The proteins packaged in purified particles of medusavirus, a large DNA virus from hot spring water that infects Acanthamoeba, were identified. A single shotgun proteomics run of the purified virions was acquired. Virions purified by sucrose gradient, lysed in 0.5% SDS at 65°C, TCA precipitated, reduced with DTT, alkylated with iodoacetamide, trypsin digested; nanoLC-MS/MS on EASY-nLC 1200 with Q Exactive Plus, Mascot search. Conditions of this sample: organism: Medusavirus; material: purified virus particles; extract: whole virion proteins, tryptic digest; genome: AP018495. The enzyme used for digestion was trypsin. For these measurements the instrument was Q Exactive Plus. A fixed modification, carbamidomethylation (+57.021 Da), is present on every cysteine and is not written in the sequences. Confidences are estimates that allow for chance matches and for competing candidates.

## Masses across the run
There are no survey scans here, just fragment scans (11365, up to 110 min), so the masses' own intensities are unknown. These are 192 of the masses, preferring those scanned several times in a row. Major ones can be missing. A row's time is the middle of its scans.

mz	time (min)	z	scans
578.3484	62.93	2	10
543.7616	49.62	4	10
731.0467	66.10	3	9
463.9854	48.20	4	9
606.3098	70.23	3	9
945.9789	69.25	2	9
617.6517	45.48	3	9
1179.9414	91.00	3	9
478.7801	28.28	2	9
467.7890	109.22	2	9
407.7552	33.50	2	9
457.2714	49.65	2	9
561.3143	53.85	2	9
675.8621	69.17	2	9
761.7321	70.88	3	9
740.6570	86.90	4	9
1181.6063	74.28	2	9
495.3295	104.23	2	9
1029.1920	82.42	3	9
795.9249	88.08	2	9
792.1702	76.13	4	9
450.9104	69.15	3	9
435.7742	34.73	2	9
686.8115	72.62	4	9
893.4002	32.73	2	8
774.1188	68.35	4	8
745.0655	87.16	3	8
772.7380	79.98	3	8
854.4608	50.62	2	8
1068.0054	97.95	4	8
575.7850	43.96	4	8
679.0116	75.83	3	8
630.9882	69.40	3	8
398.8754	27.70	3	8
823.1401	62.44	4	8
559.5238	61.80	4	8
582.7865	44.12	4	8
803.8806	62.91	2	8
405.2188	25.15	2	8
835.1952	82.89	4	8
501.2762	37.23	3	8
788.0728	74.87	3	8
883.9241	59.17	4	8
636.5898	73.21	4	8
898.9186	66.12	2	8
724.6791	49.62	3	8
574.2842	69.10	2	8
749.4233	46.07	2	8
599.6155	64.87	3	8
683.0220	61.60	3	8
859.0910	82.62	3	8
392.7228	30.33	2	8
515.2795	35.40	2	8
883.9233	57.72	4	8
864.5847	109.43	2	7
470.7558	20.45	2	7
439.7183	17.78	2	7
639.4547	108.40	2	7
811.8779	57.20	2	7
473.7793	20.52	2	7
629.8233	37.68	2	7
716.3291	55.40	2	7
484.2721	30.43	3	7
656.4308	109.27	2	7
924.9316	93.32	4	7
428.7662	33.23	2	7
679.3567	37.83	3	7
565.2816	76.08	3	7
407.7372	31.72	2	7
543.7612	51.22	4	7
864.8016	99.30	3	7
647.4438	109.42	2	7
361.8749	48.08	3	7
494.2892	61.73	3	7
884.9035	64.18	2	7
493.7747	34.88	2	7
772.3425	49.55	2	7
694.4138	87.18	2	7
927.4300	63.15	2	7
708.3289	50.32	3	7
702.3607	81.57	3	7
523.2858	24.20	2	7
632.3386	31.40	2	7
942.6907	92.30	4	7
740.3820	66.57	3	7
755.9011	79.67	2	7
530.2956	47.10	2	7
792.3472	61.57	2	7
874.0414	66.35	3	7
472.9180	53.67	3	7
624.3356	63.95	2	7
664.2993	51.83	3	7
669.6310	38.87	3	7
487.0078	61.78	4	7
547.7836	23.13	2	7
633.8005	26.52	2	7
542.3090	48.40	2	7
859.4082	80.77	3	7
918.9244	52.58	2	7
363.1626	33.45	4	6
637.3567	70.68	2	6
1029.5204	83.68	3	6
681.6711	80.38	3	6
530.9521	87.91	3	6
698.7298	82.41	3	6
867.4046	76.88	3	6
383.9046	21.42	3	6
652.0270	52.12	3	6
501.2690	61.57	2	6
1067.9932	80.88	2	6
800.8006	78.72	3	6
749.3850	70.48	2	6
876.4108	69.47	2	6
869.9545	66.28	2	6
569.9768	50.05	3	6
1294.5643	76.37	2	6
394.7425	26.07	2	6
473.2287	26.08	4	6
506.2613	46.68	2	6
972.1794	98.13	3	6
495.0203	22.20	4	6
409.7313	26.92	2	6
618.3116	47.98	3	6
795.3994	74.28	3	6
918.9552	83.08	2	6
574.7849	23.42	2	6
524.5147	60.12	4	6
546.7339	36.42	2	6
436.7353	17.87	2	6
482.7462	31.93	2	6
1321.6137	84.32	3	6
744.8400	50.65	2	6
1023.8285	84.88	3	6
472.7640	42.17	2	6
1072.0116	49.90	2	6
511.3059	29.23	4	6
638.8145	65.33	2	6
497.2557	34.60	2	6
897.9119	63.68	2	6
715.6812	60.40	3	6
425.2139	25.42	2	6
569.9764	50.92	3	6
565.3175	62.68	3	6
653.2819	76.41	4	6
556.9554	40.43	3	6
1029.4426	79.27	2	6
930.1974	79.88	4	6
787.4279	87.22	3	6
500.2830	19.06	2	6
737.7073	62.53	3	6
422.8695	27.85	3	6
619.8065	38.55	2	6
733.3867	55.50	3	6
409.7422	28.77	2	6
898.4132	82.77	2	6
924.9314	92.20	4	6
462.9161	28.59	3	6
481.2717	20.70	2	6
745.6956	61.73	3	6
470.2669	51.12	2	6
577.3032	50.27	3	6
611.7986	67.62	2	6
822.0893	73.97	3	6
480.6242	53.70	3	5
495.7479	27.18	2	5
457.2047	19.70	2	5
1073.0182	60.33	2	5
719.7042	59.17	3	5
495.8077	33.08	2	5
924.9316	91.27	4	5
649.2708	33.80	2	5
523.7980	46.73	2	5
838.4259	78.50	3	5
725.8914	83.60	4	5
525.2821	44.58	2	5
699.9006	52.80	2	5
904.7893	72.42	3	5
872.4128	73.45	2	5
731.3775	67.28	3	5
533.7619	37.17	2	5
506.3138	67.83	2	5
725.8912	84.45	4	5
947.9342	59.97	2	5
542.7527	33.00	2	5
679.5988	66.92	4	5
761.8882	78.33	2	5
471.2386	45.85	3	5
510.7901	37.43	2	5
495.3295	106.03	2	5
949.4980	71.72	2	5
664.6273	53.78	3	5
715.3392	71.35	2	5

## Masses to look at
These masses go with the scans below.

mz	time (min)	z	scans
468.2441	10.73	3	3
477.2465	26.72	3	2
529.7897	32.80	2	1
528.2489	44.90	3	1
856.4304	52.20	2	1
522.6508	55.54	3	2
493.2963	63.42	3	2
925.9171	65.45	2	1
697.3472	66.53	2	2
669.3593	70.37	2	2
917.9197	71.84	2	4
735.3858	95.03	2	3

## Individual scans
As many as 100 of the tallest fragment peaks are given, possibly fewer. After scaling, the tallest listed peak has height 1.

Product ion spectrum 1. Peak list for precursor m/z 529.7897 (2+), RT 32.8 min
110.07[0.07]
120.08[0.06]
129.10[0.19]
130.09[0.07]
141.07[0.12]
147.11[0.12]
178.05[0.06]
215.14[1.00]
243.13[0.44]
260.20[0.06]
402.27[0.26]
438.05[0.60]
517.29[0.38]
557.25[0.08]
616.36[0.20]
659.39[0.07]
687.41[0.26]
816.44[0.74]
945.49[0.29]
Assignments:
147.11 y1 +K
260.20 y2 +I
402.27 y4 +AA
517.29 y5 +D
616.36 y6 +V
687.41 y7 +A
816.44 y8 +E
945.49 y9 +E
243.13 b2 +IE
129.10 y1-H2O
130.09 y1-NH3
215.14 a2
Best match: IEEAVDAAIK, 99%

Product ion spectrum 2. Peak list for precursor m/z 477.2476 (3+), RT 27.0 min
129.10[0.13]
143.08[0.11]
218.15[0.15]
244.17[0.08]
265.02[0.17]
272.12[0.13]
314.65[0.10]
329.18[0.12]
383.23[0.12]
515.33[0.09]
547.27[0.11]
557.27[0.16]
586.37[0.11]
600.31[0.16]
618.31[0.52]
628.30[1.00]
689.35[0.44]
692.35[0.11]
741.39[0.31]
Assignments:
218.15 y2 +AK
547.27 y5 +EAE
618.31 y6 +A
689.35 y7 +A
557.27 b5
628.30 b6 +A
314.65 b6^2+
741.39 b7 +L
129.10 y1-H2O
329.18 y3-H2O
600.31 a6
143.08 int AA
272.12 int EAA
Best match: AREEAALAAEAEAK, 90%

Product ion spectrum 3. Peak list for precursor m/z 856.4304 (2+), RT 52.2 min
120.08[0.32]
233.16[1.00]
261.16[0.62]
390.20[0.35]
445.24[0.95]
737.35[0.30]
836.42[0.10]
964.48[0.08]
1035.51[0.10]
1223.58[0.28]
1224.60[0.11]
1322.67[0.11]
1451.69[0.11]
Assignments:
445.24 y4
737.35 y6 +YE
836.42 y7 +V
964.48 y8 +Q
1035.51 y9 +A
1223.58 y11 +ST
1322.67 y12 +V
261.16 b2 +FI
390.20 b3 +E
1451.69 b13
233.16 a2
120.08 immonium F
Best match: FIEVSTAQVYEPSNK, 99%

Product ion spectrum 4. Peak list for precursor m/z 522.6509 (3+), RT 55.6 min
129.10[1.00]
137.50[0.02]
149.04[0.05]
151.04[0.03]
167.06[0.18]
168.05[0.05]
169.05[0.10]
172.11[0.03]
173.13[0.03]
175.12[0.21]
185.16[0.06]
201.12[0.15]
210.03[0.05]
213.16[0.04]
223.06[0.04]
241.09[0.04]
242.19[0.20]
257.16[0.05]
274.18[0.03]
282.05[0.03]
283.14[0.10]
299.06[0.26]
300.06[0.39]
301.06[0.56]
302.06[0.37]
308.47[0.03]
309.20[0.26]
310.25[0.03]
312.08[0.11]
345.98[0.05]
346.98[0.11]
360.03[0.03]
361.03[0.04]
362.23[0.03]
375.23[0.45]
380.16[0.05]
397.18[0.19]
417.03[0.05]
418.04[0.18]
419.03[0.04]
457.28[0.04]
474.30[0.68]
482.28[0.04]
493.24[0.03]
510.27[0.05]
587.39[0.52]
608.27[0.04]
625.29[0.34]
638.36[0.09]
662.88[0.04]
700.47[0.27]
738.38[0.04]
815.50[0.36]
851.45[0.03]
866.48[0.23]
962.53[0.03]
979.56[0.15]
Assignments:
175.12 y1 +R
274.18 y2 +V
375.23 y3 +T
474.30 y4 +V
587.39 y5 +L
700.47 y6 +I
815.50 y7 +D
662.88 y12^2+
242.19 b2 +LK
638.36 b6
866.48 b8 +ID
979.56 b9 +I
257.16 y2-NH3
962.53 b9-NH3
283.14 int PGQ
397.18 int PGQN
510.27 int PGQNI
625.29 int PGQNID
Best match: LKPGQNIDILVTVR, 99%

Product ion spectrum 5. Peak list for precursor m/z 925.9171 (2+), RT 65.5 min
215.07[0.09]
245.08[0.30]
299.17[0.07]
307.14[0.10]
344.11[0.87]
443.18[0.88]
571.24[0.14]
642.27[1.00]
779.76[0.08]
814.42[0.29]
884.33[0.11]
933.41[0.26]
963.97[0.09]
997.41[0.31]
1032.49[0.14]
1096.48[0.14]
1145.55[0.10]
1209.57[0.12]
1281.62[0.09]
Assignments:
307.14 y2 +CK
884.33 y8
997.41 y9 +I
1096.48 y10 +V
1209.57 y11 +L
215.07 b2 +(ac)-GD
344.11 b3 +E
443.18 b4 +V
571.24 b5 +Q
642.27 b6 +A
933.41 y9-CH4SO
245.08 int DE
299.17 int VQA
Best match: (ac)-GDEVQALVIDNGSGM(ox)CK, 99%

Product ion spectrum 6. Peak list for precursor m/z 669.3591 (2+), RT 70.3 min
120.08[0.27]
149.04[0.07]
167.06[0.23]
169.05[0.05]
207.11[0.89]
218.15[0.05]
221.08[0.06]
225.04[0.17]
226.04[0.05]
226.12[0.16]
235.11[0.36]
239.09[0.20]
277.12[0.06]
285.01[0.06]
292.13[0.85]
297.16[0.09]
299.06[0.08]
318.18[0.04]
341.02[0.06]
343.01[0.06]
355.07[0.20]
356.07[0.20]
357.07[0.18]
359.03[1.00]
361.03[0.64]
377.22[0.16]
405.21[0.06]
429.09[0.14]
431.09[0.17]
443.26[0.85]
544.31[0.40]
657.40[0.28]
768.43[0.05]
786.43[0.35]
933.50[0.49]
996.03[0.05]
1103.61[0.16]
Assignments:
218.15 y2 +AK
443.26 y4 +PQ
544.31 y5 +T
657.40 y6 +I
786.43 y7 +E
933.50 y8 +F
1103.61 y10 +GL
235.11 b2 +SF
292.13 b3 +G
405.21 b4 +L
768.43 y7-H2O
207.11 a2
377.22 a4
226.12 int PQ
277.12 int FE
297.16 int PQA
318.18 int FGL
120.08 immonium F
Best match: SFGLFEITPQAK, 99%

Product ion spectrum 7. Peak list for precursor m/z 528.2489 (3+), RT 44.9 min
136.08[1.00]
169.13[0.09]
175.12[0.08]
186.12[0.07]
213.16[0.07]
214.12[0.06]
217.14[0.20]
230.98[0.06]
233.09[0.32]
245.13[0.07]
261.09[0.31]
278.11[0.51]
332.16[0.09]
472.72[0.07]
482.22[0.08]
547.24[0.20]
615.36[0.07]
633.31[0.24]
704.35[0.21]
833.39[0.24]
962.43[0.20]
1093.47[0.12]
Assignments:
175.12 y1 +R
633.31 y5
704.35 y6 +A
833.39 y7 +E
962.43 y8 +E
1093.47 y9 +M
547.24 y9^2+
278.11 b2 +YN
472.72 y8-H2O^2+
261.09 b2-NH3
186.12 int NV-CO
213.16 int VL
214.12 int NV
217.14 int LM-CO
245.13 int LM
136.08 immonium Y
Best match: YNVLMEEAGHTYR, 99%

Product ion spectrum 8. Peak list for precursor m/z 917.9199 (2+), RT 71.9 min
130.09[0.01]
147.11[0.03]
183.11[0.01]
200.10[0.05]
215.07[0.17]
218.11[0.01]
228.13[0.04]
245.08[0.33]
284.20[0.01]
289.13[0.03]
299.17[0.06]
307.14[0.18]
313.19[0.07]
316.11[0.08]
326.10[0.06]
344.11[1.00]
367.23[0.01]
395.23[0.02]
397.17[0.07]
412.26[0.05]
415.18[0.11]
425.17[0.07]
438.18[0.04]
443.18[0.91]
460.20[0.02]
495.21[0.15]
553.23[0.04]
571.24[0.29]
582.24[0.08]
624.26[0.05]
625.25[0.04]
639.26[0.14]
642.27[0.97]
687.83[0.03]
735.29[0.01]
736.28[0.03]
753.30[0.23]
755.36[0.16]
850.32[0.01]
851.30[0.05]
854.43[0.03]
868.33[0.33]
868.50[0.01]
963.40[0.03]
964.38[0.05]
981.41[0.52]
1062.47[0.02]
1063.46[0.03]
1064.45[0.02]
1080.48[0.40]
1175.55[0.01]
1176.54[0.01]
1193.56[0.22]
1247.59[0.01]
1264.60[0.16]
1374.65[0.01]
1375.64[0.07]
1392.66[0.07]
Against scan 5, the neutral mass is about 15.99 Da lighter. Recurring here: scan 5's b2, b3, b4, b5, b6 and y2. Moved by the same mass: that scan's y8 to 868.33, y9 to 981.41, y10 to 1080.48, y11 to 1193.56.
Assignments:
147.11 y1 +K
307.14 y2 +C
438.18 y3 +M
495.21 y4 +G
582.24 y5 +S
639.26 y6 +G
753.30 y7 +N
868.33 y8 +D
981.41 y9 +I
1080.48 y10 +V
1193.56 y11 +L
1264.60 y12 +A
1392.66 y13 +Q
215.07 b2 +(ac)-GD
344.11 b3 +E
443.18 b4 +V
571.24 b5 +Q
642.27 b6 +A
755.36 b7 +L
854.43 b8 +V
130.09 y1-NH3
289.13 y2-H2O
735.29 y7-H2O
736.28 y7-NH3
850.32 y8-H2O
851.30 y8-NH3
963.40 y9-H2O
964.38 y9-NH3
1062.47 y10-H2O
1063.46 y10-NH3
1175.55 y11-H2O
1176.54 y11-NH3
1374.65 y13-H2O
1375.64 y13-NH3
687.83 y13-H2O^2+
326.10 b3-H2O
425.17 b4-H2O
553.23 b5-H2O
624.26 b6-H2O
625.25 b6-NH3
316.11 a3
415.18 a4
200.10 int QA
228.13 int VQ
245.08 int DE
284.20 int ALV
299.17 int VQA
313.19 int QAL
412.26 int VQAL
Best match: (ac)-GDEVQALVIDNGSGMCK, 99%

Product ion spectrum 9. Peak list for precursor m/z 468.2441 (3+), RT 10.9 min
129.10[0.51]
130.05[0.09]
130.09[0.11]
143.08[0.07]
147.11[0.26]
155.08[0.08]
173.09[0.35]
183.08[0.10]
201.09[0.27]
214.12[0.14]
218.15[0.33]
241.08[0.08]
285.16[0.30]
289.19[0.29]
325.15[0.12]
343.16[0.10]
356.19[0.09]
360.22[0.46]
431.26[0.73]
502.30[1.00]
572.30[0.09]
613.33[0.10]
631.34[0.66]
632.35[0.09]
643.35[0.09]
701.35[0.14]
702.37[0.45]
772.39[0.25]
Assignments:
147.11 y1 +K
218.15 y2 +A
289.19 y3 +A
360.22 y4 +A
431.26 y5 +A
502.30 y6 +A
631.34 y7 +E
702.37 y8 +A
129.10 b2^2+ +KK
572.30 b5 +ADE
701.35 b6 +E
772.39 b7 +A
130.09 y1-NH3
613.33 y7-H2O
143.08 int AA
173.09 int EA-CO
183.08 int EA-H2O
201.09 int EA
214.12 int AAA
285.16 int AAAA
343.16 int AEAA
Best match: KKADEEAEAAAAAK, 99%

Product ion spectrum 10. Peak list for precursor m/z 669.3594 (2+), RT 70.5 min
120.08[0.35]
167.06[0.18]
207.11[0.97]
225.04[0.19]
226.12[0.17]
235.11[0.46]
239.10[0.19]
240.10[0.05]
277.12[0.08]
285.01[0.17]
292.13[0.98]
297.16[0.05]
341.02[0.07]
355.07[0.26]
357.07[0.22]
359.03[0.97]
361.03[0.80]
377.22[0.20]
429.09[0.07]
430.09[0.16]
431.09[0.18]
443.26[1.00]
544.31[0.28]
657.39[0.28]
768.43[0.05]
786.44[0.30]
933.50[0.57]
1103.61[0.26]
The same precursor as scan 6 and at about the same time. Recurring here: scan 6's b2, b3, y4, y5, y6, y7, y8 and y10.
Assignments:
443.26 y4
544.31 y5 +T
657.39 y6 +I
786.44 y7 +E
933.50 y8 +F
1103.61 y10 +GL
235.11 b2 +SF
292.13 b3 +G
768.43 y7-H2O
207.11 a2
226.12 int PQ
277.12 int FE
297.16 int PQA
120.08 immonium F
Best match: SFGLFEITPQAK, 99%

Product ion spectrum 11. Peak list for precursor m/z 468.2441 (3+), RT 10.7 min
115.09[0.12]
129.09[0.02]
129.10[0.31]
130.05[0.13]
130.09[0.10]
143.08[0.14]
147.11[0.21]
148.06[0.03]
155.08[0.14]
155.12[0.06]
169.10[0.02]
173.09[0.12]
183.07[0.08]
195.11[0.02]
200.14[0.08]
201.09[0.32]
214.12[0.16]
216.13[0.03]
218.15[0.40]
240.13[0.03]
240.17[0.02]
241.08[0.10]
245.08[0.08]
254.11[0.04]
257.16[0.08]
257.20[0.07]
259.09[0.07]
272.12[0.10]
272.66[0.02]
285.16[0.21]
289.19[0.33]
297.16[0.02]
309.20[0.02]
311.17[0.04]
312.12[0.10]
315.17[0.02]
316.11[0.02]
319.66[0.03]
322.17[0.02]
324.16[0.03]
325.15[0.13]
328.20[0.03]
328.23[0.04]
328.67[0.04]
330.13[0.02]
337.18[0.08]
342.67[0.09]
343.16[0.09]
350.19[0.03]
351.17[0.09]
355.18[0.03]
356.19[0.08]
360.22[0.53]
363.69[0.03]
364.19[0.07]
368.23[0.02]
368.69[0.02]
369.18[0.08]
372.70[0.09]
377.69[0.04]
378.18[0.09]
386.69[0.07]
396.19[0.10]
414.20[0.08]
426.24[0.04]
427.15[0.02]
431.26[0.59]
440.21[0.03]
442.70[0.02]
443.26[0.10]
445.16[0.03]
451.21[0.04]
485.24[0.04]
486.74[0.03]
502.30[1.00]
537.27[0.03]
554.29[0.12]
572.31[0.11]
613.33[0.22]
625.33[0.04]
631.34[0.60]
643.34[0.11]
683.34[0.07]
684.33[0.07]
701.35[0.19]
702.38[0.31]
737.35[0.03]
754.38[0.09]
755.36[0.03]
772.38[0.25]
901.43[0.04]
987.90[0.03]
The same precursor as scan 9 and at about the same time. Recurring here: scan 9's y1, y2, y3, y4, y5, y6, y7 and y8.
Assignments:
147.11 y1 +K
218.15 y2 +A
289.19 y3 +A
360.22 y4 +A
431.26 y5 +A
216.13 y5^2+
502.30 y6 +A
631.34 y7 +E
702.38 y8 +A
257.20 b2 +KK
129.10 b2^2+
328.23 b3 +A
443.26 b4 +D
572.31 b5 +E
701.35 b6 +E
351.17 b6^2+
772.38 b7 +A
386.69 b7^2+
901.43 b8 +E
451.21 b8^2+
486.74 b9^2+ +A
130.09 y1-NH3
200.14 y2-H2O
613.33 y7-H2O
240.17 b2-NH3
426.24 b4-NH3
554.29 b5-H2O
683.34 b6-H2O
342.67 b6-NH3^2+
754.38 b7-H2O
755.36 b7-NH3
377.69 b7-H2O^2+
378.18 b7-NH3^2+
442.70 b8-NH3^2+
115.09 int AA-CO
143.08 int AA
173.09 int EA-CO
183.07 int EA-H2O
201.09 int EA
214.12 int AAA
241.08 int EE-H2O
245.08 int DE
254.11 int AEA-H2O
259.09 int EE
272.12 int AEA
285.16 int AAAA
312.12 int EEA-H2O
315.17 int KAD
316.11 int ADE
330.13 int EEA
343.16 int AEAA
445.16 int ADEE
Best match: KKADEEAEAAAAAK, 99%

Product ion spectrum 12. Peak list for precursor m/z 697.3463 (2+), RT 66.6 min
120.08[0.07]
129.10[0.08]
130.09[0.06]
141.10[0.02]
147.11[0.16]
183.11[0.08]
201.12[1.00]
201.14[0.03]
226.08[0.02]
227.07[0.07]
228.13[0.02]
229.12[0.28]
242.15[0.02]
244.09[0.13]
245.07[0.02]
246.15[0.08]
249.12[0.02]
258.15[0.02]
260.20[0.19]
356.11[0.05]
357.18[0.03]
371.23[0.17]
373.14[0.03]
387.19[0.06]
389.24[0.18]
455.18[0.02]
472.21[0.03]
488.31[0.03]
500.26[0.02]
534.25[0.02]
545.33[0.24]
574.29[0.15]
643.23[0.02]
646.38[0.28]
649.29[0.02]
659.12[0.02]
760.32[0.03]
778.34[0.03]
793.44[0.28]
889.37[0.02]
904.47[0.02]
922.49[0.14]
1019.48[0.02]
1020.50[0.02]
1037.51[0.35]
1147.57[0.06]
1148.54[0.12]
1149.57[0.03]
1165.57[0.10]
Assignments:
147.11 y1 +K
260.20 y2 +L
389.24 y3 +E
488.31 y4 +V
545.33 y5 +G
646.38 y6 +T
793.44 y7 +F
922.49 y8 +E
1037.51 y9 +D
1165.57 y10 +Q
229.12 b2 +DL
357.18 b3 +Q
472.21 b4 +D
129.10 y1-H2O
130.09 y1-NH3
371.23 y3-H2O
904.47 y8-H2O
1020.50 y9-NH3
1147.57 y10-H2O
1148.54 y10-NH3
574.29 y10-H2O^2+
455.18 b4-NH3
889.37 b8-NH3
201.12 a2
242.15 int LQ
244.09 int QD
249.12 int FT
258.15 int TGV
373.14 int QDE
387.19 int TGVE
120.08 immonium F
Best match: DLQDEFTGVELK, 99%

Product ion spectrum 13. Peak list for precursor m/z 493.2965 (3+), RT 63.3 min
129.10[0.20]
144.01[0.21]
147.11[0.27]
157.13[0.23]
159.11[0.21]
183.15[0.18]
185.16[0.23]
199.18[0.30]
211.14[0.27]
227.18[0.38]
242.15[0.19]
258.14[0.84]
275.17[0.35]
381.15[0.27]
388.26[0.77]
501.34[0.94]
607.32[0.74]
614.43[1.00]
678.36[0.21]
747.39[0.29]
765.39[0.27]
Assignments:
147.11 y1 +K
275.17 y2 +Q
388.26 y3 +I
501.34 y4 +L
614.43 y5 +L
381.15 b3 +NEH
607.32 b5 +LL
678.36 b6 +A
765.39 b7 +S
129.10 y1-H2O
258.14 y2-NH3
747.39 b7-H2O
199.18 int LL-CO
227.18 int LL
242.15 int IQ
Best match: NEHLLASVLLIQK, 99%

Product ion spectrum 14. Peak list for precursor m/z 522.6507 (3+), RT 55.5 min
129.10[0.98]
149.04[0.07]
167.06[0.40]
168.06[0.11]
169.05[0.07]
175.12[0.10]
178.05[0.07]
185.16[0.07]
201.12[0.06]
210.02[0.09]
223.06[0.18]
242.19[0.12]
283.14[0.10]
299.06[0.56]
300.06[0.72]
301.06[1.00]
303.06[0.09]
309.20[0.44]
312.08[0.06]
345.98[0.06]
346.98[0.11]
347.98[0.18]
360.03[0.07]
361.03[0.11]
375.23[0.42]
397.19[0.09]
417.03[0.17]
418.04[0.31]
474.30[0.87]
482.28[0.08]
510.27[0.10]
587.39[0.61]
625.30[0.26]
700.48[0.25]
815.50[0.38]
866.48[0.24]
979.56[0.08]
The same precursor as scan 4 and at about the same time. Shared peaks include scan 4's b8, b9, y1, y3, y4, y5, y6 and y7.
Assignments:
175.12 y1 +R
375.23 y3 +TV
474.30 y4 +V
587.39 y5 +L
700.48 y6 +I
815.50 y7 +D
242.19 b2 +LK
866.48 b8
979.56 b9 +I
283.14 int PGQ
397.19 int PGQN
510.27 int PGQNI
625.30 int PGQNID
Best match: LKPGQNIDILVTVR, 99%

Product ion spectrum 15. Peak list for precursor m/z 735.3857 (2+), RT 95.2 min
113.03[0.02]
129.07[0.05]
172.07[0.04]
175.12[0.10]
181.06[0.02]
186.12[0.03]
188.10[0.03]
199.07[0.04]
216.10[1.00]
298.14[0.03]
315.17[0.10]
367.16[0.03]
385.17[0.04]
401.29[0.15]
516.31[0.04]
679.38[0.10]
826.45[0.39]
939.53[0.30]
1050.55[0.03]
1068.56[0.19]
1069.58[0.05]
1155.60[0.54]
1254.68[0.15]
Assignments:
175.12 y1 +R
401.29 y3 +LI
516.31 y4 +D
679.38 y5 +Y
826.45 y6 +F
939.53 y7 +I
1068.56 y8 +E
1155.60 y9 +S
1254.68 y10 +V
216.10 b2 +TN
315.17 b3 +V
1050.55 y8-H2O
199.07 b2-NH3
298.14 b3-NH3
385.17 b4-NH3
188.10 a2
Best match: TNVSEIFYDLIR, 99%

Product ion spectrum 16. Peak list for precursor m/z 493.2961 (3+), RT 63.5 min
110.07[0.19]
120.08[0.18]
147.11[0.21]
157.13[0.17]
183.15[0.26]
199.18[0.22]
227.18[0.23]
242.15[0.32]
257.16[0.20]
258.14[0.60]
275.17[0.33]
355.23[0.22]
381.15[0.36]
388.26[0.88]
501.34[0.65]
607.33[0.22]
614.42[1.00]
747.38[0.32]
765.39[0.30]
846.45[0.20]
Same precursor as scan 13 and at about the same time. Shared peaks include that scan's b3, b7, y1, y2, y3, y4 and y5.
Assignments:
147.11 y1 +K
275.17 y2 +Q
388.26 y3 +I
501.34 y4 +L
614.42 y5 +L
381.15 b3 +NEH
765.39 b7
257.16 y2-H2O
258.14 y2-NH3
747.38 b7-H2O
846.45 b8-H2O
199.18 int LL-CO
227.18 int LL
242.15 int IQ
355.23 int LIQ
110.07 immonium H
Best match: NEHLLASVLLIQK, 99%

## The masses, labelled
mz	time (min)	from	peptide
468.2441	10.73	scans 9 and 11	KKADEEAEAAAAAK
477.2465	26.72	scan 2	AREEAALAAEAEAK
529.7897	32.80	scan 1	IEEAVDAAIK
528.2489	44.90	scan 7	YNVLMEEAGHTYR
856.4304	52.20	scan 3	FIEVSTAQVYEPSNK
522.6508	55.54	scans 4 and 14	LKPGQNIDILVTVR
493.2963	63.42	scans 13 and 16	NEHLLASVLLIQK
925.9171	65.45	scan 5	(ac)-GDEVQALVIDNGSGM(ox)CK
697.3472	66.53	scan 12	DLQDEFTGVELK
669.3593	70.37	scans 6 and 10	SFGLFEITPQAK
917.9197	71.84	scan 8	(ac)-GDEVQALVIDNGSGMCK
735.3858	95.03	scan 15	TNVSEIFYDLIR